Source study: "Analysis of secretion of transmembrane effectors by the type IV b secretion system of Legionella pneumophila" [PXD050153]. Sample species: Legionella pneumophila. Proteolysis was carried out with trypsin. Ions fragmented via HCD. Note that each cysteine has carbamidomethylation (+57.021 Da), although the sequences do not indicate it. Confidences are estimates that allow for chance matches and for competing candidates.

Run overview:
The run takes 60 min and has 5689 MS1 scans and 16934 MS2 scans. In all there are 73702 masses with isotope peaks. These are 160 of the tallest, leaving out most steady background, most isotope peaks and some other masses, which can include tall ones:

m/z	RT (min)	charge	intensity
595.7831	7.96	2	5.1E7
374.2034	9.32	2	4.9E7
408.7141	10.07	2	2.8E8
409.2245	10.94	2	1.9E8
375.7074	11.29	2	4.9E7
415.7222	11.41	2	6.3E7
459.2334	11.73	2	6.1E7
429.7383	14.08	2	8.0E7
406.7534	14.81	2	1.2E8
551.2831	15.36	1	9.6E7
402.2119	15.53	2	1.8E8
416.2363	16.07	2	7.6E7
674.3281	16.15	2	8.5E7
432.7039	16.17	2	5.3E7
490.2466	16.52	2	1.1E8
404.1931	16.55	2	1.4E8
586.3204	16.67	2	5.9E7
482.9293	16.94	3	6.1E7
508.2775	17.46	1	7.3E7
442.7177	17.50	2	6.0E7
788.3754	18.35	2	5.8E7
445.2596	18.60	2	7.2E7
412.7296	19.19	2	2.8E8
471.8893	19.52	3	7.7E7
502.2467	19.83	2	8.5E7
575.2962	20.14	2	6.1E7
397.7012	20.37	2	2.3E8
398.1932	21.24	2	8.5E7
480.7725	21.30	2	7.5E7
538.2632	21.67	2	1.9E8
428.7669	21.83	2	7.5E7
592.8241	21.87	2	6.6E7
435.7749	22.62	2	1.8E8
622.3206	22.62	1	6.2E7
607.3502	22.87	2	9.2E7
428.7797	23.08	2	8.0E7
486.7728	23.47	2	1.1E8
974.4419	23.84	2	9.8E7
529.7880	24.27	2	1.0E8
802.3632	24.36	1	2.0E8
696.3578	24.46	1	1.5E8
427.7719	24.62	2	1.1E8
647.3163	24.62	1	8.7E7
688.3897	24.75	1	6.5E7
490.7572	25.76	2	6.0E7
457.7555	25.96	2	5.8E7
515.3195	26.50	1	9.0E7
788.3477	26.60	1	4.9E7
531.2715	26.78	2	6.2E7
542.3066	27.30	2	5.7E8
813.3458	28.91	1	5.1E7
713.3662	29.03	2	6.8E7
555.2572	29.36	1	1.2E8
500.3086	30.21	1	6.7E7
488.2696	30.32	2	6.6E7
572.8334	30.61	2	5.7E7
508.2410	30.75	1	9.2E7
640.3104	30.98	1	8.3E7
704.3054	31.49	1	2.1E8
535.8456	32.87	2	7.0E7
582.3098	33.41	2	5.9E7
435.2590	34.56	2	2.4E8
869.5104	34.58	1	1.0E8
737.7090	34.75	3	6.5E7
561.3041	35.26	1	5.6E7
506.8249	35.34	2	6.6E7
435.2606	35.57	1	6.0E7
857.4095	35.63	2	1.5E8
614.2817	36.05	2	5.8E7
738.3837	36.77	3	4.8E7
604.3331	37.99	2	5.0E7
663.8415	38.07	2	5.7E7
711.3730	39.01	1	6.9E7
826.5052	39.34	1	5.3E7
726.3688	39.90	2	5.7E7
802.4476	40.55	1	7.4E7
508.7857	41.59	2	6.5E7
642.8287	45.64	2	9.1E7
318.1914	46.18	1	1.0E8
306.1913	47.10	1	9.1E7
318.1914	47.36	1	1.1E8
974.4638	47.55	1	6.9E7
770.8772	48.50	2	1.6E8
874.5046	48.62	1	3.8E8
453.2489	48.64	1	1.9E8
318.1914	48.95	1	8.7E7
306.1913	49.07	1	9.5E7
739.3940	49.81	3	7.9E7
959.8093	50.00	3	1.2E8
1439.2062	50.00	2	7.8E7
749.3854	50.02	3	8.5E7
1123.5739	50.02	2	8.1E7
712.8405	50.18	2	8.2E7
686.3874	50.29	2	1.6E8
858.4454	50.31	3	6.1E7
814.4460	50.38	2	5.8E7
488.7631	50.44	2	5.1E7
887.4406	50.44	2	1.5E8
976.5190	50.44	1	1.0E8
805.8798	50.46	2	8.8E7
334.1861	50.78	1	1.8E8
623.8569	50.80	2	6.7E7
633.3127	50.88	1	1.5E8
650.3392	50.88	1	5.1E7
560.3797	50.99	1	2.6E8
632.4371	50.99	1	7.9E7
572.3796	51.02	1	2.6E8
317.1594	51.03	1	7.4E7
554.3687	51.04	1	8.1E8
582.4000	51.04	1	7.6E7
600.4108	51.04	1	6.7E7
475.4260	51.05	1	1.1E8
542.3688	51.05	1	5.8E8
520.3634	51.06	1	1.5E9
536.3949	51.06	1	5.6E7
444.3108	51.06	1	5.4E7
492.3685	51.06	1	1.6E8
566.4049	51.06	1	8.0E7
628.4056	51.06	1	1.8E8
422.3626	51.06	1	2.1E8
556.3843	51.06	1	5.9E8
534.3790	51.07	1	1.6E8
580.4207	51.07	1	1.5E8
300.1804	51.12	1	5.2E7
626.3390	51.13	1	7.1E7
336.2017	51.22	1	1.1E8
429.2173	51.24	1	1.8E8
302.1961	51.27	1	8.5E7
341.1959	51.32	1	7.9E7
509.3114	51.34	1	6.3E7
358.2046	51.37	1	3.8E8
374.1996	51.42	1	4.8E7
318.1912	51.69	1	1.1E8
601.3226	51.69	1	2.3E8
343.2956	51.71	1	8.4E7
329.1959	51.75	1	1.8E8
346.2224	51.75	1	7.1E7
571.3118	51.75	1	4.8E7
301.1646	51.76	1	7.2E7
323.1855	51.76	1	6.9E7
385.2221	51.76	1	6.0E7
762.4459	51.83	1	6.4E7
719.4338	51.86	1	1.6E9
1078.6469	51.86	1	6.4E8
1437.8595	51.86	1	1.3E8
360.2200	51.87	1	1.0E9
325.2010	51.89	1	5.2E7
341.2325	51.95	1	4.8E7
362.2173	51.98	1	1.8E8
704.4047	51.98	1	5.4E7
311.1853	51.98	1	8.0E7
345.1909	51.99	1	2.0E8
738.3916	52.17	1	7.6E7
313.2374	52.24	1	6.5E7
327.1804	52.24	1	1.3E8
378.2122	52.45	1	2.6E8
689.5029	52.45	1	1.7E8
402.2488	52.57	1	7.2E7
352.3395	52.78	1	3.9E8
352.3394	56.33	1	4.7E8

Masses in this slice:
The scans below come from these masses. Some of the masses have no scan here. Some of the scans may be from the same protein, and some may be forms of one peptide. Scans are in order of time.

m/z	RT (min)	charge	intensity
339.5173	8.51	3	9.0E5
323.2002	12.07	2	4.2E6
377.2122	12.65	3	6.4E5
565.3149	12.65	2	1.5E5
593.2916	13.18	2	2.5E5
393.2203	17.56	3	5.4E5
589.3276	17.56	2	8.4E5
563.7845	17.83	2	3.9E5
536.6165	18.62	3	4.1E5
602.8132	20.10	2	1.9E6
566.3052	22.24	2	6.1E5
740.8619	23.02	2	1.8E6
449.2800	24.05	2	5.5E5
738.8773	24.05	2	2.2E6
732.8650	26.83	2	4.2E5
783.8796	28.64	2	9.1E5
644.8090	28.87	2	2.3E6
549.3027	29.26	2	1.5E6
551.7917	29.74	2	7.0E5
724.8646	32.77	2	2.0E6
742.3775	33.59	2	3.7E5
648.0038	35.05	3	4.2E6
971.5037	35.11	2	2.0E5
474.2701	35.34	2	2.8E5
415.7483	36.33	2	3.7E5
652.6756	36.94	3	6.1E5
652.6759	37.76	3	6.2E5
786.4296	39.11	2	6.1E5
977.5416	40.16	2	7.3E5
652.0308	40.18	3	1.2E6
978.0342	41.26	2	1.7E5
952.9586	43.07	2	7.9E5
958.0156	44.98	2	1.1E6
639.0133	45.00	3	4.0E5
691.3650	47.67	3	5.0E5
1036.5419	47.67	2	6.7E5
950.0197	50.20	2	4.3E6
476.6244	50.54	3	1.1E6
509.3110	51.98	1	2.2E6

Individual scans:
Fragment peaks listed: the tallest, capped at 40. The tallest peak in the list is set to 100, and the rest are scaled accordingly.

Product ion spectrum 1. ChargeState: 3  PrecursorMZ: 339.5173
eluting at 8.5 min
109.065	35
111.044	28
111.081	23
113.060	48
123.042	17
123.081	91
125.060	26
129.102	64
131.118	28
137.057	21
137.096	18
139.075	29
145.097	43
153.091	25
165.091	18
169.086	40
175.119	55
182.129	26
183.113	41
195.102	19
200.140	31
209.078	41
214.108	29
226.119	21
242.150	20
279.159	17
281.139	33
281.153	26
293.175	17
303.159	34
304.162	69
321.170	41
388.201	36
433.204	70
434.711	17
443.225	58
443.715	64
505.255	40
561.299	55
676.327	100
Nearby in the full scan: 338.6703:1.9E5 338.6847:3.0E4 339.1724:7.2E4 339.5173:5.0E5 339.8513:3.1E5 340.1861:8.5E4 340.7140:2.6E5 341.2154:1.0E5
Sequence: IQVDKEER (99%)
Protein: Ribonuclease G (JBJ86_05475, A0AAN5PEY8)
Peaks accounted for:
175.12 y(1)
242.15 b(2)
281.15 y(4)^2
304.16 y(2)
388.20 y(6)^2
433.20 y(3)
443.23 y(7)-18^2
443.72 y(7)-17^2
561.30 y(4)
676.33 y(5)

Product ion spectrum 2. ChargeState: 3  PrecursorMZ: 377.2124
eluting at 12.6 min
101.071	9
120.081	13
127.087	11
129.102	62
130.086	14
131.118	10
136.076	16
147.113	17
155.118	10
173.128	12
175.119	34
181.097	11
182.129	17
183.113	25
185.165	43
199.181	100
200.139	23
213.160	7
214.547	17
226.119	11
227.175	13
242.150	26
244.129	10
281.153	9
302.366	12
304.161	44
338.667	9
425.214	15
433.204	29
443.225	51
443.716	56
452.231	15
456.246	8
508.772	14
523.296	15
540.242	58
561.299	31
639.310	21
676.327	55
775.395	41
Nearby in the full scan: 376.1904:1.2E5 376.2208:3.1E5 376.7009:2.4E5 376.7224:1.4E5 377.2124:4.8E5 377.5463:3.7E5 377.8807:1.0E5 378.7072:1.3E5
Compared with scan 1, this peptide measures about 113.09 Da heavier. Shared peaks include scan 1's y(1), y(2), y(3), y(4), y(4)^2 and y(5).
Sequence: LIQVDKEER (99%)
Protein: Ribonuclease G (JBJ86_05475, A0AAN5PEY8)
Peaks accounted for:
101.07 immonium Q
175.12 y(1)
199.18 a(2)
227.18 b(2)
242.15 internal IQ
244.13 internal DK
281.15 y(4)^2
304.16 y(2)
338.67 y(5)^2
433.20 y(3)
443.23 y(7)-18^2
443.72 y(7)-17^2
452.23 y(7)^2
456.25 internal IQVD
508.77 y(8)^2
561.30 y(4)
676.33 y(5)
775.40 y(6)

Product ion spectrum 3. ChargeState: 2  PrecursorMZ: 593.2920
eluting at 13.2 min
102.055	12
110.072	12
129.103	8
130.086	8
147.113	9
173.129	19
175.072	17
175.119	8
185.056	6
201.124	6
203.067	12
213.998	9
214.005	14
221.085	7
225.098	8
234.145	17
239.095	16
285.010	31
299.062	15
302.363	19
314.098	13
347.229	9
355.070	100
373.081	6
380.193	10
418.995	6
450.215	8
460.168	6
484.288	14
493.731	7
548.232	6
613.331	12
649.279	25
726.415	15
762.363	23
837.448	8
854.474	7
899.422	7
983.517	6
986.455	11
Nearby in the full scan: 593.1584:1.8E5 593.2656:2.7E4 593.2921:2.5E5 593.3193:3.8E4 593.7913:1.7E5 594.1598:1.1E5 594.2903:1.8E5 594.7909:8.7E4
Sequence: DSEQLEHISK (99%)
Protein: SDR family oxidoreductase (O6C86_07370, A0AAP3HCQ6)
Peaks accounted for:
102.06 immonium E
110.07 immonium H
129.10 y(1)-18
130.09 y(1)-17
147.11 y(1)
175.07 a(2)
185.06 b(2)-18
203.07 b(2)
234.15 y(2)
314.10 b(3)-18
347.23 y(3)
380.19 internal LEH
460.17 b(4)
484.29 y(4)
613.33 y(5)
726.42 y(6)
837.45 y(7)-17
854.47 y(7)
983.52 y(8)

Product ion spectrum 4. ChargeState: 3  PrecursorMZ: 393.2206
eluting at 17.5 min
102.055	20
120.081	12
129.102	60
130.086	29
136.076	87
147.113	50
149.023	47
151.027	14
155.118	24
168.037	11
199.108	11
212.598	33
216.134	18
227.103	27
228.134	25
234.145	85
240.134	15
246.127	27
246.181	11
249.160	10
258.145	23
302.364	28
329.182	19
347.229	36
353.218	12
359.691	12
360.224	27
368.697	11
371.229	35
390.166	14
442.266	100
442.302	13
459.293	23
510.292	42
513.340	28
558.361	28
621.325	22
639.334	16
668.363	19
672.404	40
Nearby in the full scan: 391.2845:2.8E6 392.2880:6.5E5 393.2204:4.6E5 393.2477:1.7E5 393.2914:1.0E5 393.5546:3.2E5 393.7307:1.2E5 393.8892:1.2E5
Sequence: KEIAPEYLSK (99%)
Protein: Ribonuclease G (JBJ86_05475, A0AAN5PEY8)
Peaks accounted for:
102.06 immonium E
129.10 y(1)-18
130.09 y(1)-17
136.08 immonium Y
147.11 y(1)
199.11 internal PE-28
216.13 y(2)-18
227.10 internal PE
234.15 y(2)
240.13 b(2)-18
258.15 b(2)
347.23 y(3)
353.22 b(3)-18
359.69 y(6)-18^2
368.70 y(6)^2
371.23 b(3)
390.17 internal PEY
442.27 b(4)
510.29 y(4)
621.33 y(5)-18
639.33 y(5)
668.36 b(6)

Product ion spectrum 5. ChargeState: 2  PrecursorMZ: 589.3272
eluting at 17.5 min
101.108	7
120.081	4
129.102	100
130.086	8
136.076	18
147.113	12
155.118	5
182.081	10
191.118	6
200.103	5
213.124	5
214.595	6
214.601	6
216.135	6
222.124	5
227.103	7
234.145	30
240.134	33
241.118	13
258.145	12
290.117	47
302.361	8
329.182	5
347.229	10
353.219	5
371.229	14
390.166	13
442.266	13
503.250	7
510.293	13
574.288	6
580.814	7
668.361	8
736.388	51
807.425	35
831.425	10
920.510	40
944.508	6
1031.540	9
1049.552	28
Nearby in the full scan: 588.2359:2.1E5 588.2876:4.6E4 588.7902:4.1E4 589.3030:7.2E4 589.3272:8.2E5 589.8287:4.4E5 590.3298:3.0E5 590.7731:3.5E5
The same neutral mass as scan 4, in a different charge state and at about the same time. Shared peaks include that scan's b(2), b(3), b(4), b(6), y(1), y(2), y(3) and y(4).
Sequence: KEIAPEYLSK (99%)
Protein: Ribonuclease G (JBJ86_05475, A0AAN5PEY8)
Peaks accounted for:
101.11 a(1)
129.10 y(1)-18
130.09 y(1)-17
136.08 immonium Y
147.11 y(1)
216.14 y(2)-18
227.10 internal PE
234.15 y(2)
240.13 b(2)-18
241.12 b(2)-17
258.15 b(2)
347.23 y(3)
353.22 b(3)-18
371.23 b(3)
390.17 internal PEY
442.27 b(4)
503.25 internal PEYL
510.29 y(4)
580.81 precursor-17^2
668.36 b(6)
736.39 y(6)
807.43 y(7)
831.43 b(7)
920.51 y(8)
944.51 b(8)
1031.54 b(9)
1049.55 y(9)

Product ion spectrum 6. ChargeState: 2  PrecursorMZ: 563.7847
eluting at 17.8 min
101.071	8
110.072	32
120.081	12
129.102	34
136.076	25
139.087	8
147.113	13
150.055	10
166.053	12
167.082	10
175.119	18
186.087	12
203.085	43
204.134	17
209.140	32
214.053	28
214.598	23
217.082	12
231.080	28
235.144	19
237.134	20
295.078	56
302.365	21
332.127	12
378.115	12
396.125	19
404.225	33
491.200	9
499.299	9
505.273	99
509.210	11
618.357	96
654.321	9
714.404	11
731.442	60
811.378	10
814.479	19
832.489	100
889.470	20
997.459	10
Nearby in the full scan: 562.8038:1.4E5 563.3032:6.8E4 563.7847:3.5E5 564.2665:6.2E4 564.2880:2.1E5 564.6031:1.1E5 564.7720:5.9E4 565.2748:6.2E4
Sequence: M(+15.99)M(+15.99)TLITGATR (99%)
Protein: SDR family oxidoreductase (O6C86_07370, A0AAP3HCQ6)
Peaks accounted for:
175.12 y(1)
231.08 b(2)-64
295.08 b(2)
332.13 b(3)-64
378.12 b(3)-18
396.13 b(3)
404.23 y(4)
491.20 b(4)-18
505.27 y(5)
509.21 b(4)
618.36 y(6)
731.44 y(7)
814.48 y(8)-18
832.49 y(8)

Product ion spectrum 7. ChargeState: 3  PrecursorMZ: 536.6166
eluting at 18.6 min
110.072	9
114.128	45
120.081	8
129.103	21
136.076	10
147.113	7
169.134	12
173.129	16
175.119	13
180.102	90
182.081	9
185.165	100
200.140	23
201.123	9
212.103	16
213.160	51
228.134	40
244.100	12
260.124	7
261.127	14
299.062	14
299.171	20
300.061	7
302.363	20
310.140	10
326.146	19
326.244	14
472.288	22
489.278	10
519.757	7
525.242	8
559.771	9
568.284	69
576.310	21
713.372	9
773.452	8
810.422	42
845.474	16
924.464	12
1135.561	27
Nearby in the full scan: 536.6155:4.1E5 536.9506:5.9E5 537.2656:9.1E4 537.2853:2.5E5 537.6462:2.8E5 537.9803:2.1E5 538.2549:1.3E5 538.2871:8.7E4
Sequence: LVLM(+15.99)PNNPHSGGISR (99%)
Protein: Ribonuclease G (JBJ86_05475, A0AAN5PEY8)
Peaks accounted for:
110.07 immonium H
173.13 internal IS-28
175.12 y(1)
185.17 a(2)
201.12 internal IS
212.10 internal PN
213.16 b(2)
228.13 internal GGI
261.13 internal LM(+15.99)
326.15 internal PNN
326.24 b(3)
489.28 y(5)
519.76 y(10)^2
559.77 y(11)-17^2
568.28 y(11)^2
576.31 y(6)
713.37 y(7)
810.42 y(8)
924.46 y(9)
1135.56 y(11)

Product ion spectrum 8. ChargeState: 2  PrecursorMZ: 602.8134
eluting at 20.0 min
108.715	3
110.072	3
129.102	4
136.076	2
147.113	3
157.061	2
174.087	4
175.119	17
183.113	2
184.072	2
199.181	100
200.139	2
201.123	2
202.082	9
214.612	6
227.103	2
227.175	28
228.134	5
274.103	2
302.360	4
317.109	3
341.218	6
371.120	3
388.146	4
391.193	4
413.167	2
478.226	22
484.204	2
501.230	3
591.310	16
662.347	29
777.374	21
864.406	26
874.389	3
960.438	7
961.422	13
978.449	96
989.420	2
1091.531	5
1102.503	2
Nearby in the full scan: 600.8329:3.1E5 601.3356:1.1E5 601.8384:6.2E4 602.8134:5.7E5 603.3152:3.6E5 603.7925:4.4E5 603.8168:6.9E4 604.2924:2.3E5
Sequence: LINSDALSTDR (65%); LLNSDALSTDR (30%)
Leucine and isoleucine cannot be told apart here.
Protein: DNA recombination protein RmuC (C3928_05485, A0A2S6F228)
Peaks accounted for, taking the likeliest candidate:
174.09 internal NS-28
175.12 y(1)
183.11 internal LS-18
184.07 internal NS-18
199.18 a(2)
200.14 internal IN-28
201.12 internal LS
202.08 internal NS
227.18 b(2)
228.13 internal IN
274.10 internal SDA
317.11 internal NSD
341.22 b(3)
388.15 internal NSDA
391.19 y(3)
478.23 y(4)
591.31 y(5)
662.35 y(6)
777.37 y(7)
864.41 y(8)
960.44 y(9)-18
961.42 y(9)-17
978.45 y(9)
1091.53 y(10)

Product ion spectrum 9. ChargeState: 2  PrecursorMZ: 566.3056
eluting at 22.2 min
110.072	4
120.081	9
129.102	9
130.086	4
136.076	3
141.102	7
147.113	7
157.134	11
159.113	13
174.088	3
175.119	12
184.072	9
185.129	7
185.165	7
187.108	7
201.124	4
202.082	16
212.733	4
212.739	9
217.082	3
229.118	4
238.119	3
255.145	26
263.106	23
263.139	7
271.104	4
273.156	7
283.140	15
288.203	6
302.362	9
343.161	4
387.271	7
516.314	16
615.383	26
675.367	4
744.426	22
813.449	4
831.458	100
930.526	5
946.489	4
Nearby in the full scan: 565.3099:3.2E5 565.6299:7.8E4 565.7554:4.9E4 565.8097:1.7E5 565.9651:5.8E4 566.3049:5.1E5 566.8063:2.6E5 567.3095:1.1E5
Sequence: GGSVSEVEVIR (99%)
Protein: Membrane fusion protein (MFP) family protein (JBK99_02115, A0A378KIG8)
Peaks accounted for:
159.11 internal SV-28
174.09 a(3)
175.12 y(1)
184.07 b(3)-18
187.11 internal SV
201.12 internal EV-28
202.08 b(3)
217.08 internal SE
229.12 internal EV
283.14 b(4)-18
288.20 y(2)
387.27 y(3)
516.31 y(4)
615.38 y(5)
744.43 y(6)
813.45 y(7)-18
831.46 y(7)
930.53 y(8)

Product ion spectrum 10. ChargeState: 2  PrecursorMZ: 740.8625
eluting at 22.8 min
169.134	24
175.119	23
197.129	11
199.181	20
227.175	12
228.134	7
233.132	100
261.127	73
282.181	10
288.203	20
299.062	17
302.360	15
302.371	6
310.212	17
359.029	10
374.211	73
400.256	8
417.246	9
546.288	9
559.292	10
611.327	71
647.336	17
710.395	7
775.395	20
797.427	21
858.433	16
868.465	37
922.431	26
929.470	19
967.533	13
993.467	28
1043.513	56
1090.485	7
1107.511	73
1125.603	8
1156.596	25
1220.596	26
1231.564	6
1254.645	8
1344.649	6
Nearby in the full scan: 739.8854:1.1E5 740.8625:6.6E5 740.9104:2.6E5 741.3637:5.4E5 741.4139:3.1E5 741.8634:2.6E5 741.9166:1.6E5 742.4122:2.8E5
Sequence: M(+15.99)LINAM(+15.99)QTEEIR (99%)
Protein: Ribonuclease G (JBJ86_05475, A0AAN5PEY8)
Peaks accounted for:
175.12 y(1)
197.13 b(2)-64
228.13 internal IN
233.13 a(2)
261.13 b(2)
288.20 y(2)
310.21 b(3)-64
374.21 b(3)
417.25 y(3)
546.29 y(4)
559.29 b(5)
647.34 y(5)
775.40 y(6)
858.43 y(7)-64
922.43 y(7)
929.47 y(8)-64
993.47 y(8)
1043.51 y(9)-64
1090.49 y(9)-17
1107.51 y(9)
1156.60 y(10)-64
1220.60 y(10)
Probable second peptide in the scan: LIEGTVASVPPQGGR, charge 2, m/z 740.91; its peaks: b(2) 227.18, y(6) 611.33, y(7) 710.40, y(8) 797.43, y(9) 868.47, y(10) 967.53, y(12) 1125.60, y(13) 1254.65

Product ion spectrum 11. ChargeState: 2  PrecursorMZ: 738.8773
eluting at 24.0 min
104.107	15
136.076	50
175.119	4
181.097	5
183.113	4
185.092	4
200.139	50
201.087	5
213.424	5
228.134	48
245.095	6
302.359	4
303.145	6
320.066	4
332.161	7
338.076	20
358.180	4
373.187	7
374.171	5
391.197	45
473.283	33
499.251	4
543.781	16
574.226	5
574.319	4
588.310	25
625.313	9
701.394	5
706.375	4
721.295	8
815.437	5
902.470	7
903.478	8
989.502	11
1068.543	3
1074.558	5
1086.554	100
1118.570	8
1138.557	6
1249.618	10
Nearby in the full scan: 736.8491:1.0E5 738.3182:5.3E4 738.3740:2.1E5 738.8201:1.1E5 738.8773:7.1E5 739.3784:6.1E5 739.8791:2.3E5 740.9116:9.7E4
Sequence: M(+15.99)PLSQETVLENAK as its M+1 isotope (45%); something unlisted (55%)
Protein: Tyrosine--tRNA ligase (tyrS, Q5ZY07), if the peptide is right
Peaks accounted for:
181.10 b(2)-64
200.14 y(2)-18
245.10 b(2)
358.18 b(3)
574.32 y(5)
706.38 precursor-64^2
903.48 y(8)
1118.57 y(10)

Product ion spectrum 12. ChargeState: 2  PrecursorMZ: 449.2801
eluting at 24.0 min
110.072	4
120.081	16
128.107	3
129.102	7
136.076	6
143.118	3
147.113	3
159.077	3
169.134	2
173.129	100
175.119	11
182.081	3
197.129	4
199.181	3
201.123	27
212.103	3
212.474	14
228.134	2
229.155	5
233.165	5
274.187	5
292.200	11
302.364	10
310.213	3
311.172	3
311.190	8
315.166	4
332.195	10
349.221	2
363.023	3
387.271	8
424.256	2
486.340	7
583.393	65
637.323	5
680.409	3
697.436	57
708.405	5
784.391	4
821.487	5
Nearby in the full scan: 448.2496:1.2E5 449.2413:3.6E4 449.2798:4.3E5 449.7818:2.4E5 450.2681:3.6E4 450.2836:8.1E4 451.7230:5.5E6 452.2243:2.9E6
Sequence: SINPVLVR (99%)
Protein: Histidine--tRNA ligase (hisS, Q5ZV96)
Peaks accounted for:
169.13 internal PV-28
173.13 a(2)
175.12 y(1)
197.13 internal PV
201.12 b(2)
212.10 internal NP
228.13 internal IN
274.19 y(2)
292.20 y(5)^2
310.21 internal PVL
311.17 internal NPV
315.17 b(3)
349.22 y(6)^2
387.27 y(3)
424.26 internal INPV
486.34 y(4)
583.39 y(5)
680.41 y(6)-17
697.44 y(6)

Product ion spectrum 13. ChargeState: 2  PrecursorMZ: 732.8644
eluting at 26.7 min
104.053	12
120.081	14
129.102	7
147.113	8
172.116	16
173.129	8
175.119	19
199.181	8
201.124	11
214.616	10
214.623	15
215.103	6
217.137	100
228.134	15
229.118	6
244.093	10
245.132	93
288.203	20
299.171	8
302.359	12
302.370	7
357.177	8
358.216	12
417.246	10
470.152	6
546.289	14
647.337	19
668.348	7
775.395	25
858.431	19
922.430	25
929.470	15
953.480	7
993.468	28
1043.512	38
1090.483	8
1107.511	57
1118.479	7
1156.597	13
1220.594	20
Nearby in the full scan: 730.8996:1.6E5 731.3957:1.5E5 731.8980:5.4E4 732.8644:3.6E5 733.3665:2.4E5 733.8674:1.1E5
Against scan 10, this peptide measures about 16.00 Da lighter. Shared peaks include scan 10's y(3), y(4), y(5), y(6), y(7), y(8), y(9) and y(10). Shifted by that mass: that scan's b(2) to 245.13, b(3) to 358.22.
Sequence: MLINAM(+15.99)QTEEIR (99%)
Protein: Ribonuclease G (JBJ86_05475, A0AAN5PEY8)
Peaks accounted for:
104.05 immonium M
175.12 y(1)
217.14 a(2)
228.13 internal IN
245.13 b(2)
288.20 y(2)
299.17 internal INA
358.22 b(3)
417.25 y(3)
546.29 y(4)
647.34 y(5)
775.40 y(6)
858.43 y(7)-64
922.43 y(7)
929.47 y(8)-64
993.47 y(8)
1043.51 y(9)-64
1090.48 y(9)-17
1107.51 y(9)
1156.60 y(10)-64
1220.59 y(10)

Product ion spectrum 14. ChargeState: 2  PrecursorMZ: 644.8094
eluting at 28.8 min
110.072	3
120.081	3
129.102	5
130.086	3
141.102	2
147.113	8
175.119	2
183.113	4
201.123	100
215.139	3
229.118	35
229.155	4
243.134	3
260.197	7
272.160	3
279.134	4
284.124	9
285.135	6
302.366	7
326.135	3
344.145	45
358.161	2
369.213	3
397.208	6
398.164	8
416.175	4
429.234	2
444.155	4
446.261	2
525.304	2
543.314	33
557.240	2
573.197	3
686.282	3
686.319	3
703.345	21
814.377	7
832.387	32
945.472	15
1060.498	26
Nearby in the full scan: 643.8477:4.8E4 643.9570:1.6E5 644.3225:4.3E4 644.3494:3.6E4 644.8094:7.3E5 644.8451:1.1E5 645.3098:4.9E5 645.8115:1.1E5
Sequence: DLDIECPGEIK (99%)
Protein: Ribonuclease G (JBJ86_05475, A0AAN5PEY8)
Peaks accounted for:
129.10 y(1)-18
130.09 y(1)-17
147.11 y(1)
201.12 a(2)
215.14 internal IE-28
229.12 b(2)
243.13 internal IE
260.20 y(2)
272.16 y(5)^2
284.12 internal PGE
326.14 b(3)-18
344.15 b(3)
358.16 internal DIE
397.21 internal PGEI
429.23 y(4)-17
444.16 internal ECPG
446.26 y(4)
525.30 y(5)-18
543.31 y(5)
686.32 y(6)-17
703.35 y(6)
814.38 y(7)-18
832.39 y(7)
945.47 y(8)
1060.50 y(9)

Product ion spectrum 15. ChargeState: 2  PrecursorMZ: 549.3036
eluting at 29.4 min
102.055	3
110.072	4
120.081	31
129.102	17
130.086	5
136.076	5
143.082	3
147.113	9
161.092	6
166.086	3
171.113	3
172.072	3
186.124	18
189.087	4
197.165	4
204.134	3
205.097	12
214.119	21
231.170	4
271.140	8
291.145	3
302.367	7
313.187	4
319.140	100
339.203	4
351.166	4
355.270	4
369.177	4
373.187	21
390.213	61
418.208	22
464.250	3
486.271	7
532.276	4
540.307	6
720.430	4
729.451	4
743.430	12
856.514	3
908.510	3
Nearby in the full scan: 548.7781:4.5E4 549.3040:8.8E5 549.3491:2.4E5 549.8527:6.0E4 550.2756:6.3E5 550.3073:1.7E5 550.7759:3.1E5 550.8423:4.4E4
Sequence: TSSTFIDVVK as its M+1 isotope (50%); something unlisted (50%)
Protein: DNA recombination protein RmuC (C3928_05485, A0A2S6F228), if the peptide is right
Peaks accounted for:
120.08 immonium F
129.10 y(1)-18
130.09 y(1)-17
147.11 y(1)
161.09 a(2)
189.09 b(2)
720.43 y(6)
908.51 y(8)

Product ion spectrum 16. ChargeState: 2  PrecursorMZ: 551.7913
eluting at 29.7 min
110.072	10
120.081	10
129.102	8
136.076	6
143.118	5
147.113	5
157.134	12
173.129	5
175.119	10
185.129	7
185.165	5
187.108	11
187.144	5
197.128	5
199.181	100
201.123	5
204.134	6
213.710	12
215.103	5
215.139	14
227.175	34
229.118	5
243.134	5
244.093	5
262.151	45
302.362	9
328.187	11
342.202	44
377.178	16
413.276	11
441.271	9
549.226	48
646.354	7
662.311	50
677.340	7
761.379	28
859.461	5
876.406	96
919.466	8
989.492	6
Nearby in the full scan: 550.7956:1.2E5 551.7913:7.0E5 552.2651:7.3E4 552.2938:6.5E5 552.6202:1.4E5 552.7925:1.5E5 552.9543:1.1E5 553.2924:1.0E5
Sequence: LIDVLGDDSR (99%)
Protein: Histidine--tRNA ligase (hisS, Q5ZV96)
Peaks accounted for:
175.12 y(1)
187.11 internal DV-28
199.18 a(2)
201.12 internal ID-28
215.10 internal DV
227.18 b(2)
229.12 internal ID
262.15 y(2)
328.19 internal IDV
342.20 b(3)
377.18 y(3)
413.28 a(4)
441.27 b(4)
549.23 y(5)
662.31 y(6)
761.38 y(7)
876.41 y(8)
989.49 y(9)

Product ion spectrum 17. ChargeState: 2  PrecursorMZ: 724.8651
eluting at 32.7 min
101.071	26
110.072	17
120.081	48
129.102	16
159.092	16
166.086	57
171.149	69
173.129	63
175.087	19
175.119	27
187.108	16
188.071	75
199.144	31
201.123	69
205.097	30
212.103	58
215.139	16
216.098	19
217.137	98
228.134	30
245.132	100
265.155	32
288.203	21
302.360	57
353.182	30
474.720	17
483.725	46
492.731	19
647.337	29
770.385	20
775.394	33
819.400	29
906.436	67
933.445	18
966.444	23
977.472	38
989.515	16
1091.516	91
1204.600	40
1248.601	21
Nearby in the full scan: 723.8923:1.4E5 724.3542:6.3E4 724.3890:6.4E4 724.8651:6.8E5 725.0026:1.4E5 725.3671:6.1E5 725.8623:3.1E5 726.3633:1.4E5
Relative to scan 13, the neutral mass is about 16.00 Da lighter. Shared peaks include scan 13's b(2), y(1), y(2), y(5) and y(6). Moved by the same mass: scan 13's y(7) to 906.44, y(8) to 977.47, y(9) to 1091.52, y(10) to 1204.60.
Sequence: MLINAMQTEEIR (99%)
Protein: Ribonuclease G (JBJ86_05475, A0AAN5PEY8)
Peaks accounted for:
101.07 immonium Q
175.12 y(1)
217.14 a(2)
245.13 b(2)
288.20 y(2)
647.34 y(5)
775.39 y(6)
906.44 y(7)
977.47 y(8)
1091.52 y(9)
1204.60 y(10)

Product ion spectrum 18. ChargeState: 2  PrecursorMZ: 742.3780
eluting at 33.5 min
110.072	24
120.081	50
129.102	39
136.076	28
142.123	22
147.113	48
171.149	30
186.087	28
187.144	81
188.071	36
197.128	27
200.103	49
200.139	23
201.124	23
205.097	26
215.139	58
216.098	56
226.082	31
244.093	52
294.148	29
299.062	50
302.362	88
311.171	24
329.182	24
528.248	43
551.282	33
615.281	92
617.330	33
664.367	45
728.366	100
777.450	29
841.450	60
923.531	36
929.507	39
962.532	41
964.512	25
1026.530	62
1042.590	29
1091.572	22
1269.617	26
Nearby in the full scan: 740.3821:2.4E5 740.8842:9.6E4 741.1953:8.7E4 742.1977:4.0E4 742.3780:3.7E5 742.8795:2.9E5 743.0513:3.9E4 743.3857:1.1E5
Sequence: LTNEGQILSSFM(+15.99)K (99%)
Protein: Lysosomal dipeptide transporter MFSD1 (JBJ86_12500, A0AAN5PJI5)
Peaks accounted for:
120.08 immonium F
129.10 y(1)-18
147.11 y(1)
186.09 internal GQ
187.14 a(2)
197.13 b(2)-18
201.12 internal LS
215.14 b(2)
216.10 internal TN
226.08 internal NE-18
244.09 internal NE
294.15 y(2)
311.17 b(3)-18
329.18 b(3)
528.25 y(4)
551.28 y(5)-64
615.28 y(5)
664.37 y(6)-64
728.37 y(6)
777.45 y(7)-64
841.45 y(7)
962.53 y(9)-64
1026.53 y(9)
1091.57 y(10)-64
1269.62 y(11)

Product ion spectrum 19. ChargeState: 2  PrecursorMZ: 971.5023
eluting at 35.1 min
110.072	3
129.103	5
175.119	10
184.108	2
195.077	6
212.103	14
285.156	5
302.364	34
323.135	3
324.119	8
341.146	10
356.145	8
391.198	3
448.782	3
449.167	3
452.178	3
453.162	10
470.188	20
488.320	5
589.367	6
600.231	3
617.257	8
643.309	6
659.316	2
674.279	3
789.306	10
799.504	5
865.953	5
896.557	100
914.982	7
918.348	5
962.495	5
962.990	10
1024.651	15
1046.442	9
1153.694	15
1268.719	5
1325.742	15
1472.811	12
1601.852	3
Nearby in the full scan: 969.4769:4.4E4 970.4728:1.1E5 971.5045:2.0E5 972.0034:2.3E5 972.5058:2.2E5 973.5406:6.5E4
Sequence: NPEEFGDEKPPITSLIR (99%)
Protein: Ribonuclease G (JBJ86_05475, A0AAN5PEY8)
Peaks accounted for:
175.12 y(1)
184.11 a(2)
195.08 b(2)-17
212.10 b(2)
323.14 b(3)-18
324.12 b(3)-17
341.15 b(3)
356.15 internal PEE
448.78 y(8)^2
449.17 internal EFGD
452.18 b(4)-18
453.16 b(4)-17
470.19 b(4)
488.32 y(4)
589.37 y(5)
600.23 b(5)-17
617.26 b(5)
674.28 b(6)
789.31 b(7)
799.50 y(7)
865.95 y(15)^2
896.56 y(8)
918.35 b(8)
962.50 precursor-18^2
962.99 precursor-17^2
1024.65 y(9)
1046.44 b(9)
1153.69 y(10)
1268.72 y(11)
1325.74 y(12)
1472.81 y(13)
1601.85 y(14)

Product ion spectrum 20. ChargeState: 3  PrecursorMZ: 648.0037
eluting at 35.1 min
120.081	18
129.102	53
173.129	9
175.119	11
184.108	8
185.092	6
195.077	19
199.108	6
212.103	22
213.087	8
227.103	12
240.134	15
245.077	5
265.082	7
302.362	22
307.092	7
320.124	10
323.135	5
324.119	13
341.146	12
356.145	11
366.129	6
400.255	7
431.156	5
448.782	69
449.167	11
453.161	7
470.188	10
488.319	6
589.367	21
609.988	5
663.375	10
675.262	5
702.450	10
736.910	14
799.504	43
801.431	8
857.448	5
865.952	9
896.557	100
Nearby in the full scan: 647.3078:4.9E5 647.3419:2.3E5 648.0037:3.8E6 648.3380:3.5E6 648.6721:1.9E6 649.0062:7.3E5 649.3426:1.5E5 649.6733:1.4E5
Same neutral mass as scan 19, in a different charge state and at about the same time. The peaks in common include scan 19's b(4), y(1), y(4), y(5), y(7), y(8), y(8)^2 and y(15)^2.
Sequence: NPEEFGDEKPPITSLIR (99%)
Protein: Ribonuclease G (JBJ86_05475, A0AAN5PEY8)
Peaks accounted for:
120.08 immonium F
175.12 y(1)
184.11 a(2)
195.08 b(2)-17
199.11 internal PE-28
212.10 b(2)
227.10 internal PE
245.08 internal DE
320.12 internal FGD
323.14 b(3)-18
324.12 b(3)-17
341.15 b(3)
356.15 internal PEE
400.26 y(7)^2
448.78 y(8)^2
449.17 internal EFGD
453.16 b(4)-17
470.19 b(4)
488.32 y(4)
589.37 y(5)
609.99 y(16)^3
663.38 y(12)^2
675.26 internal PEEFGD
702.45 y(6)
736.91 y(13)^2
799.50 y(7)
801.43 y(14)^2
865.95 y(15)^2
896.56 y(8)

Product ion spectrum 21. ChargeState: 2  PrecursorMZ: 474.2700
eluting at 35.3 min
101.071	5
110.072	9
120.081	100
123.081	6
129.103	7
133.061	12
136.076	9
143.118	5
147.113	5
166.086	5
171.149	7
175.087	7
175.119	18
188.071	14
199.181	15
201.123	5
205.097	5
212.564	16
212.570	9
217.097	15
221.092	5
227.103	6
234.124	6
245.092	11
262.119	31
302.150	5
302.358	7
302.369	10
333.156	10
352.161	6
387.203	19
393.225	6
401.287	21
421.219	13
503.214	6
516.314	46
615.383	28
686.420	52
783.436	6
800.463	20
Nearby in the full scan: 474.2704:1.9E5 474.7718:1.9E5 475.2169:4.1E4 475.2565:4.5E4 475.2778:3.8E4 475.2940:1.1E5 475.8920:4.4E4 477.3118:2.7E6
Sequence: FNAVDLIR (99%)
Protein: Tyrosine--tRNA ligase (tyrS, Q5ZY07)
Peaks accounted for:
120.08 immonium F
175.12 y(1)
234.12 a(2)
245.09 b(2)-17
262.12 b(2)
333.16 b(3)
401.29 y(3)
516.31 y(4)
615.38 y(5)
686.42 y(6)
783.44 y(7)-17
800.46 y(7)

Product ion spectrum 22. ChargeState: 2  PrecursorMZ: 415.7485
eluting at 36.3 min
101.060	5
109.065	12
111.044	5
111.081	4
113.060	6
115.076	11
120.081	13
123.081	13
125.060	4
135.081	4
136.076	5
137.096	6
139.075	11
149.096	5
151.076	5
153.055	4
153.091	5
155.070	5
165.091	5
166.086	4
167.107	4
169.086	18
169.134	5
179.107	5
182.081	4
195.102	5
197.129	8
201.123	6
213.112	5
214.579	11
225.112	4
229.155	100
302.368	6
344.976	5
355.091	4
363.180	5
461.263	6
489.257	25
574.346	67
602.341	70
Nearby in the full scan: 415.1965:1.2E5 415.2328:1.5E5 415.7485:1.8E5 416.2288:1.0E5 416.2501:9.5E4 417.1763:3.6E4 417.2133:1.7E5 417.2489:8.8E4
Sequence: no peptide assigned

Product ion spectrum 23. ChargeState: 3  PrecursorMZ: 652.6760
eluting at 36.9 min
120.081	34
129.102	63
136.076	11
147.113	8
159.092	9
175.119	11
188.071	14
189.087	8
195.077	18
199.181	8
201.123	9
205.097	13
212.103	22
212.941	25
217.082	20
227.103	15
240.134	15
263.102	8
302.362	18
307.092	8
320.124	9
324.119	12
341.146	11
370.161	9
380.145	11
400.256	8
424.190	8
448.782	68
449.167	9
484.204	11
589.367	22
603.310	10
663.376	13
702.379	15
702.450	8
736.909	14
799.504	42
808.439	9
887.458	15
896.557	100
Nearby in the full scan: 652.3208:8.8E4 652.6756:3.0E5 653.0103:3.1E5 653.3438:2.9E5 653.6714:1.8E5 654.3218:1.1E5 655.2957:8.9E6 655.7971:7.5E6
Compared with scan 19, the neutral mass is about 14.02 Da heavier. Recurring here: scan 19's b(2), b(3), y(1), y(5), y(7), y(8) and y(8)^2. Moved by the same mass: that scan's b(4) to 484.20.
Sequence: NPEE(+14.02)FGDEKPPITSLIR (90%)
Protein: Ribonuclease G (JBJ86_05475, A0AAN5PEY8)
Peaks accounted for:
120.08 immonium F
175.12 y(1)
189.09 internal TS
195.08 b(2)-17
201.12 internal SL
205.10 internal FG
212.10 b(2)
227.10 internal PE
320.12 internal FGD
324.12 b(3)-17
341.15 b(3)
370.16 internal PEE(+14.02)
400.26 y(7)^2
448.78 y(8)^2
449.17 internal FGDE
484.20 b(4)
589.37 y(5)
663.38 y(12)^2
702.45 y(6)
736.91 y(13)^2
799.50 y(7)
808.44 y(14)^2
896.56 y(8)

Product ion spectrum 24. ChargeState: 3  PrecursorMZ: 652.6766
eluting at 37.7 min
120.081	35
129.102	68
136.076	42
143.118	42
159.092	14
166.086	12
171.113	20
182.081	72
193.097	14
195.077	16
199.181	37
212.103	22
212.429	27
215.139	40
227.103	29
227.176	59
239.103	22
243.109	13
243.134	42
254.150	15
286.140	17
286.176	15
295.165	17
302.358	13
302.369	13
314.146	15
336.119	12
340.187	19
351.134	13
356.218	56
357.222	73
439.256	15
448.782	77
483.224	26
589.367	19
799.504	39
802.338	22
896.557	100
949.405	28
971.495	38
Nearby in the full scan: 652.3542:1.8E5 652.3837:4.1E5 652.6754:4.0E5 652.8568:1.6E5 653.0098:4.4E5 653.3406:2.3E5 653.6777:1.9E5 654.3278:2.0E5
Sequence: NPEEFGDE(+14.02)KPPITSLIR (10%); NPE(+14.02)EFGDEKPPITSLIR (10%); NPEE(+14.02)FGDEKPPITSLIR (10%); something unlisted (70%)
Too few site-determining ions to place the modification firmly.
Protein: Ribonuclease G (JBJ86_05475, A0AAN5PEY8), if the peptide is right
Peaks accounted for, taking the likeliest candidate:
120.08 immonium F
195.08 b(2)-17
212.10 b(2)
448.78 y(8)^2
589.37 y(5)
799.50 y(7)
896.56 y(8)

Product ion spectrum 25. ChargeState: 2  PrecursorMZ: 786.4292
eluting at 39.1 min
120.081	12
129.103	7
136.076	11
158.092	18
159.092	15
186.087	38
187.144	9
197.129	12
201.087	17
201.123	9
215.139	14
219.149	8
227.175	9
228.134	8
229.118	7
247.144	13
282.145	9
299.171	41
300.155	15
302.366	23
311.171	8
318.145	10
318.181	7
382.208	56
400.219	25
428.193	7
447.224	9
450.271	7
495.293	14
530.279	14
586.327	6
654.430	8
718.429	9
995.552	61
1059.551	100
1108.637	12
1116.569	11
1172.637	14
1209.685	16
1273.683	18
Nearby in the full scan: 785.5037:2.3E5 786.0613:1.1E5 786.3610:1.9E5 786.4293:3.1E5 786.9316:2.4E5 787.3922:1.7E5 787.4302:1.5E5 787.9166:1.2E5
Sequence: NALTLPEDM(+15.99)GLIIR (90%)
Protein: Ribonuclease G (JBJ86_05475, A0AAN5PEY8)
Peaks accounted for:
158.09 a(2)
186.09 b(2)
187.14 internal LT-28
197.13 internal LT-18
215.14 internal LT
227.18 internal LI
282.15 b(3)-17
299.17 b(3)
382.21 b(4)-18
400.22 b(4)
495.29 b(5)-18
530.28 y(9)^2
654.43 y(6)-64
718.43 y(6)
995.55 y(9)-64
1059.55 y(9)
1108.64 y(10)-64
1172.64 y(10)
1209.69 y(11)-64
1273.68 y(11)

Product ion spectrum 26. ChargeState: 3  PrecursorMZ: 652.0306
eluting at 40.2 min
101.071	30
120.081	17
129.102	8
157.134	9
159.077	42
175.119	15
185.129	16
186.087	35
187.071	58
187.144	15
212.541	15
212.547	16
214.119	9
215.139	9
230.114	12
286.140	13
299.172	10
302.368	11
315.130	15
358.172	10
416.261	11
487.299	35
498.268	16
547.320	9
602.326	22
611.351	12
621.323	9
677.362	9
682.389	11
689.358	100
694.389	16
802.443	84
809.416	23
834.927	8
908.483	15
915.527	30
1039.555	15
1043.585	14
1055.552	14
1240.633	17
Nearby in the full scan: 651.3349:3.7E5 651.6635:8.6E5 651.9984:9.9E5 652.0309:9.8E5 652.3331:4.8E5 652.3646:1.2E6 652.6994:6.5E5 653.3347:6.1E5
Sequence: IAQGQLATQQLISDAIQR (99%)
Protein: DNA recombination protein RmuC (C3928_05485, A0A2S6F228)
Peaks accounted for:
101.07 immonium Q
157.13 a(2)
159.08 internal DA-28
175.12 y(1)
185.13 b(2)
186.09 internal QG
187.07 internal DA
230.11 internal TQ
299.17 internal GQL
358.17 internal TQQ
416.26 y(3)
487.30 y(4)
498.27 b(5)
602.33 y(5)
611.35 b(6)
682.39 b(7)
689.36 y(6)
802.44 y(7)
915.53 y(8)
1039.56 b(10)
1043.59 y(9)

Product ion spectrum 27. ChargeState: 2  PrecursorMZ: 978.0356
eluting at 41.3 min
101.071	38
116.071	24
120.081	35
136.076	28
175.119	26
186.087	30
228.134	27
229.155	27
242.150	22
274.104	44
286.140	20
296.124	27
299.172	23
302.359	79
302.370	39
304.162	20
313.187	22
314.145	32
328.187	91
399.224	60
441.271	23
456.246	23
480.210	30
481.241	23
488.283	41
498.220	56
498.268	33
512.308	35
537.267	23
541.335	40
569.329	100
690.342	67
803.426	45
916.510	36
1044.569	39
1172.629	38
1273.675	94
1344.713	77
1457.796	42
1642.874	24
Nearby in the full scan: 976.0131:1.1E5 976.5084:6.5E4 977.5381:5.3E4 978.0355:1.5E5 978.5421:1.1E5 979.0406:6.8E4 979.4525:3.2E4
Compared with scan 26, the neutral mass is about 0.99 Da heavier. Recurring here: that scan's b(5) and y(1). Moved by the same mass: scan 26's y(4) to 488.28, y(6) to 690.34, y(7) to 803.43, y(8) to 916.51, y(9) to 1044.57.
Sequence: IAQGQLATQQLISDAIQ(+0.98)R (99%)
Protein: DNA recombination protein RmuC (C3928_05485, A0A2S6F228)
Peaks accounted for:
101.07 immonium Q
175.12 y(1)
274.10 internal SDA
299.17 internal GQL
304.16 y(2)
313.19 b(3)
314.15 internal QGQ
481.24 b(5)-17
488.28 y(4)
498.27 b(5)
690.34 y(6)
803.43 y(7)
916.51 y(8)
1044.57 y(9)
1172.63 y(10)
1273.68 y(11)
1344.71 y(12)
1457.80 y(13)
1642.87 y(15)

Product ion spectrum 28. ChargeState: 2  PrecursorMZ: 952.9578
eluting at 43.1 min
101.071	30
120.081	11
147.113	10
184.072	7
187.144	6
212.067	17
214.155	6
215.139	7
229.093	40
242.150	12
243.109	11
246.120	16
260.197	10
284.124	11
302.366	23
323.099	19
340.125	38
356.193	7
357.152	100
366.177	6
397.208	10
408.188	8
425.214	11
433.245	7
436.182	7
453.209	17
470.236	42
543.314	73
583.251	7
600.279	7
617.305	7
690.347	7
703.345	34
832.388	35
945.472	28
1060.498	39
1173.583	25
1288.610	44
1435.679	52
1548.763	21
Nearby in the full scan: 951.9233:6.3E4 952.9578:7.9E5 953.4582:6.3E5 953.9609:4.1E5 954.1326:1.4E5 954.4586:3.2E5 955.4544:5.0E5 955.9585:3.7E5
Compared with scan 14, this peptide measures about 616.30 Da heavier. Recurring here: that scan's y(1), y(2), y(5), y(6), y(7), y(8) and y(9).
Sequence: NNQLFDLDIECPGEIK (99%)
Protein: Ribonuclease G (JBJ86_05475, A0AAN5PEY8)
Peaks accounted for:
101.07 immonium Q
120.08 immonium F
147.11 y(1)
212.07 b(2)-17
214.16 internal QL-28
229.09 b(2)
242.15 internal QL
243.11 internal NQ
260.20 y(2)
284.12 internal PGE
340.13 b(3)-17
356.19 internal NQL
357.15 b(3)
397.21 internal PGEI
453.21 b(4)-17
470.24 b(4)
543.31 y(5)
600.28 b(5)-17
617.31 b(5)
703.35 y(6)
832.39 y(7)
945.47 y(8)
1060.50 y(9)
1173.58 y(10)
1288.61 y(11)
1435.68 y(12)
1548.76 y(13)

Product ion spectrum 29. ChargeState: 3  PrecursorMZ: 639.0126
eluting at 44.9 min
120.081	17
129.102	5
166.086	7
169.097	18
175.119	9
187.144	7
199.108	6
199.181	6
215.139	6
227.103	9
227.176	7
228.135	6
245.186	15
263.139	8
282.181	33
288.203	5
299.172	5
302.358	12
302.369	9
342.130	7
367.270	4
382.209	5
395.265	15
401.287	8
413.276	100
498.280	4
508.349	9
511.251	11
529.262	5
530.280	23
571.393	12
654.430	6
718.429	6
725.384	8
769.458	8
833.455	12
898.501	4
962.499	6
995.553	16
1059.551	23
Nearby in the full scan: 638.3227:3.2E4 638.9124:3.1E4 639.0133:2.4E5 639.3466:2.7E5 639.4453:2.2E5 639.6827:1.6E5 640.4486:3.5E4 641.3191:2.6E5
Against scan 25, the neutral mass is about 343.17 Da heavier. Shared peaks include that scan's y(6), y(9) and y(9)^2. Moved by the same mass: that scan's b(2) to 529.26 (b(5) here).
Sequence: ETLNALTLPEDM(+15.99)GLIIR (99%)
Protein: Ribonuclease G (JBJ86_05475, A0AAN5PEY8)
Peaks accounted for:
175.12 y(1)
288.20 y(2)
299.17 internal LNA
342.13 internal PED
401.29 y(3)
498.28 y(9)-64^2
511.25 b(5)-18
529.26 b(5)
530.28 y(9)^2
571.39 y(5)
654.43 y(6)-64
718.43 y(6)
725.38 b(7)-18
769.46 y(7)-64
833.46 y(7)
898.50 y(8)-64
962.50 y(8)
995.55 y(9)-64
1059.55 y(9)

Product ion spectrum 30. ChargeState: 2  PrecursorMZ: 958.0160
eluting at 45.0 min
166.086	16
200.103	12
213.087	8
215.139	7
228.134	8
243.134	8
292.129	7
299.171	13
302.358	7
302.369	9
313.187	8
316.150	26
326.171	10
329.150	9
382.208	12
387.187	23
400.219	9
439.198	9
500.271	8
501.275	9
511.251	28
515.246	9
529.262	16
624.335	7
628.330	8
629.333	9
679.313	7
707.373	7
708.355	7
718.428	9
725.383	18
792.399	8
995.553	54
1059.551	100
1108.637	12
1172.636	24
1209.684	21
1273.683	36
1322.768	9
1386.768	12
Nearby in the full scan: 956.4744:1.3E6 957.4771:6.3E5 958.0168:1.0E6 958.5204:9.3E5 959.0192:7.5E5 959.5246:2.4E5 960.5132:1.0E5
The same neutral mass as scan 29, at another charge and at about the same time. The peaks in common include scan 29's b(5), y(6) and y(9).
Sequence: ETLNALTLPEDM(+15.99)GLIIR (90%)
Protein: Ribonuclease G (JBJ86_05475, A0AAN5PEY8)
Peaks accounted for:
213.09 b(2)-18
215.14 internal TL
228.13 internal LN
299.17 internal LNA
326.17 b(3)-18
400.22 internal TLNA
511.25 b(5)-18
529.26 b(5)
624.34 b(6)-18
718.43 y(6)
725.38 b(7)-18
995.55 y(9)-64
1059.55 y(9)
1108.64 y(10)-64
1172.64 y(10)
1209.68 y(11)-64
1273.68 y(11)
1322.77 y(12)-64
1386.77 y(12)

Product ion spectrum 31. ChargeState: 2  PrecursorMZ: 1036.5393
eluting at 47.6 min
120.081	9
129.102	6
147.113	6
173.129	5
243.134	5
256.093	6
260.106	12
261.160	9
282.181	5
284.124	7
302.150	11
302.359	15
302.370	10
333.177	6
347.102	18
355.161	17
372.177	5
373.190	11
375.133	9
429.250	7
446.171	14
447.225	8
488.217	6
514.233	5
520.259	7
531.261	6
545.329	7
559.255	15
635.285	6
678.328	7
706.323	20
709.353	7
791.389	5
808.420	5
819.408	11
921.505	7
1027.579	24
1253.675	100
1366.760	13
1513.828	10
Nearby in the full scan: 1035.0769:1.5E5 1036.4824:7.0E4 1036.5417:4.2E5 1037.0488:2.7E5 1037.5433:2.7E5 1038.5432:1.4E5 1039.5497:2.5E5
Sequence: ADCVLFLPEPTGNIVIDAK (99%)
Protein: DNA recombination protein RmuC (C3928_05485, A0A2S6F228)
Peaks accounted for:
120.08 immonium F
129.10 y(1)-18
147.11 y(1)
260.11 internal CV
261.16 internal LF
333.18 y(3)
347.10 b(3)
373.19 internal CVL
375.13 internal DCV
446.17 b(4)
488.22 internal DCVL
520.26 internal CVLF
531.26 a(5)
545.33 y(5)
559.26 b(5)
678.33 a(6)
706.32 b(6)
819.41 b(7)
1027.58 y(10)
1253.68 y(12)
1366.76 y(13)
1513.83 y(14)

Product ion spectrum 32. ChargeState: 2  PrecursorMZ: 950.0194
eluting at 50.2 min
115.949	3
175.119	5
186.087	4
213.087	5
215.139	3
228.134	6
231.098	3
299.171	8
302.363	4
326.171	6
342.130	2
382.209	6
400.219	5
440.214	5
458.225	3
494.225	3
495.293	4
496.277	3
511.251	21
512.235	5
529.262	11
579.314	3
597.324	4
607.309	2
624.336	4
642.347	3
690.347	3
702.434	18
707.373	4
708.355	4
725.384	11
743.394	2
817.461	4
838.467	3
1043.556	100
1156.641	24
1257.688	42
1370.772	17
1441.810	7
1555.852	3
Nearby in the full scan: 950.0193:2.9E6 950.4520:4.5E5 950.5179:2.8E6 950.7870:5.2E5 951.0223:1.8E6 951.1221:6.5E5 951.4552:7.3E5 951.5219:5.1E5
Against scan 29, this peptide measures about 15.99 Da lighter. Recurring here: scan 29's b(5) and y(1). Shifted by that mass: that scan's y(6) to 702.43, y(7) to 817.46, y(9) to 1043.56.
Sequence: ETLNALTLPEDMGLIIR (99%)
Protein: Ribonuclease G (JBJ86_05475, A0AAN5PEY8)
Peaks accounted for:
175.12 y(1)
186.09 internal NA
213.09 b(2)-18
215.14 internal TL
228.13 internal LN
231.10 b(2)
299.17 internal LNA
326.17 b(3)-18
342.13 internal PED
400.22 internal TLNA
440.21 b(4)-18
458.23 b(4)
511.25 b(5)-18
512.24 b(5)-17
529.26 b(5)
624.34 b(6)-18
642.35 b(6)
702.43 y(6)
725.38 b(7)-18
743.39 b(7)
817.46 y(7)
838.47 b(8)-18
1043.56 y(9)
1156.64 y(10)
1257.69 y(11)
1370.77 y(12)
1441.81 y(13)
1555.85 y(14)

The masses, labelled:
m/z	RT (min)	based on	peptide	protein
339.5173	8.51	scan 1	IQVDKEER	Ribonuclease G (A0AAN5PEY8)
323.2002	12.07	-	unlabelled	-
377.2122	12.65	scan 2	LIQVDKEER	Ribonuclease G (A0AAN5PEY8)
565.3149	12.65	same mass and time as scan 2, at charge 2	LIQVDKEER	Ribonuclease G (A0AAN5PEY8)
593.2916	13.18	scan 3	DSEQLEHISK	SDR family oxidoreductase (A0AAP3HCQ6)
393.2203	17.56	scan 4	KEIAPEYLSK	Ribonuclease G (A0AAN5PEY8)
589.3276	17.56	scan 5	KEIAPEYLSK	Ribonuclease G (A0AAN5PEY8)
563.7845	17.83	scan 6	M(+15.99)M(+15.99)TLITGATR	SDR family oxidoreductase (A0AAP3HCQ6)
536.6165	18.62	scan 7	LVLM(+15.99)PNNPHSGGISR	Ribonuclease G (A0AAN5PEY8)
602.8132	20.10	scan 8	LINSDALSTDR (I or L uncertain)	DNA recombination protein RmuC (A0A2S6F228)
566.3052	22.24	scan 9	GGSVSEVEVIR	Membrane fusion protein (MFP) family protein (A0A378KIG8)
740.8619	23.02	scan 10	M(+15.99)LINAM(+15.99)QTEEIR	Ribonuclease G (A0AAN5PEY8)
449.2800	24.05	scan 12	SINPVLVR	hisS
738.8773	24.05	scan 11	M(+15.99)PLSQETVLENAK as its M+1 isotope (only a guess)	tyrS, if the peptide is right
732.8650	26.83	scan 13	MLINAM(+15.99)QTEEIR	Ribonuclease G (A0AAN5PEY8)
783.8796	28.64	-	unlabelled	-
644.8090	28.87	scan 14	DLDIECPGEIK	Ribonuclease G (A0AAN5PEY8)
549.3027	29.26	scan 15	TSSTFIDVVK as its M+1 isotope (only a guess)	DNA recombination protein RmuC (A0A2S6F228), if the peptide is right
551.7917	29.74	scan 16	LIDVLGDDSR	hisS
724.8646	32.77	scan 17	MLINAMQTEEIR	Ribonuclease G (A0AAN5PEY8)
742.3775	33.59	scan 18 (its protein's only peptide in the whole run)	LTNEGQILSSFM(+15.99)K	Lysosomal dipeptide transporter MFSD1 (A0AAN5PJI5) (rests on one peptide)
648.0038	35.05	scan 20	NPEEFGDEKPPITSLIR	Ribonuclease G (A0AAN5PEY8)
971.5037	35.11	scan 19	NPEEFGDEKPPITSLIR	Ribonuclease G (A0AAN5PEY8)
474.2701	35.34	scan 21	FNAVDLIR	tyrS
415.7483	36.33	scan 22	unlabelled	-
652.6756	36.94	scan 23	NPEE(+14.02)FGDEKPPITSLIR	Ribonuclease G (A0AAN5PEY8)
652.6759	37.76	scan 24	NPEEFGDE(+14.02)KPPITSLIR (only a guess)	Ribonuclease G (A0AAN5PEY8), if the peptide is right
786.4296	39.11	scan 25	NALTLPEDM(+15.99)GLIIR	Ribonuclease G (A0AAN5PEY8)
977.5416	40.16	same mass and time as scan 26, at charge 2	IAQGQLATQQLISDAIQR	DNA recombination protein RmuC (A0A2S6F228)
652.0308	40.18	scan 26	IAQGQLATQQLISDAIQR	DNA recombination protein RmuC (A0A2S6F228)
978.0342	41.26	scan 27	IAQGQLATQQLISDAIQ(+0.98)R	DNA recombination protein RmuC (A0A2S6F228)
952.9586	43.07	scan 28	NNQLFDLDIECPGEIK	Ribonuclease G (A0AAN5PEY8)
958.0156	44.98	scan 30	ETLNALTLPEDM(+15.99)GLIIR	Ribonuclease G (A0AAN5PEY8)
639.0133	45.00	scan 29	ETLNALTLPEDM(+15.99)GLIIR	Ribonuclease G (A0AAN5PEY8)
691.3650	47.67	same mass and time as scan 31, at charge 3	ADCVLFLPEPTGNIVIDAK	DNA recombination protein RmuC (A0A2S6F228)
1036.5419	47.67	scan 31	ADCVLFLPEPTGNIVIDAK	DNA recombination protein RmuC (A0A2S6F228)
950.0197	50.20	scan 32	ETLNALTLPEDMGLIIR	Ribonuclease G (A0AAN5PEY8)
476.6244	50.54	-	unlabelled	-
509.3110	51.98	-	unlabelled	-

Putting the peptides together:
- Scans 1, 2, 4, 5, 7, 10, 13, 14, 17, 19, 20, 23, 25, 28, 29, 30 and 32: 10 peptides of Ribonuclease G (JBJ86_05475, A0AAN5PEY8). These scans cover residues 8-19, 25-40, 75-101, 107-115, 133-147 and 159-175 of its 667 residues. Scan 24 may belong here too.
- Scans 3 and 6: 2 peptides of SDR family oxidoreductase (O6C86_07370, A0AAP3HCQ6). These scans cover residues 1-10 and 33-42 of its 259 residues.
- Scans 8, 26, 27 and 31: 3 peptides of DNA recombination protein RmuC (C3928_05485, A0A2S6F228). These scans cover residues 75-92, 219-237 and 246-256 of its 420 residues. Scan 15 may belong here too.
- Scans 12 and 16: 2 peptides of Histidine--tRNA ligase (hisS, Q5ZV96). These scans cover residues 226-235 and 253-260 of its 426 residues.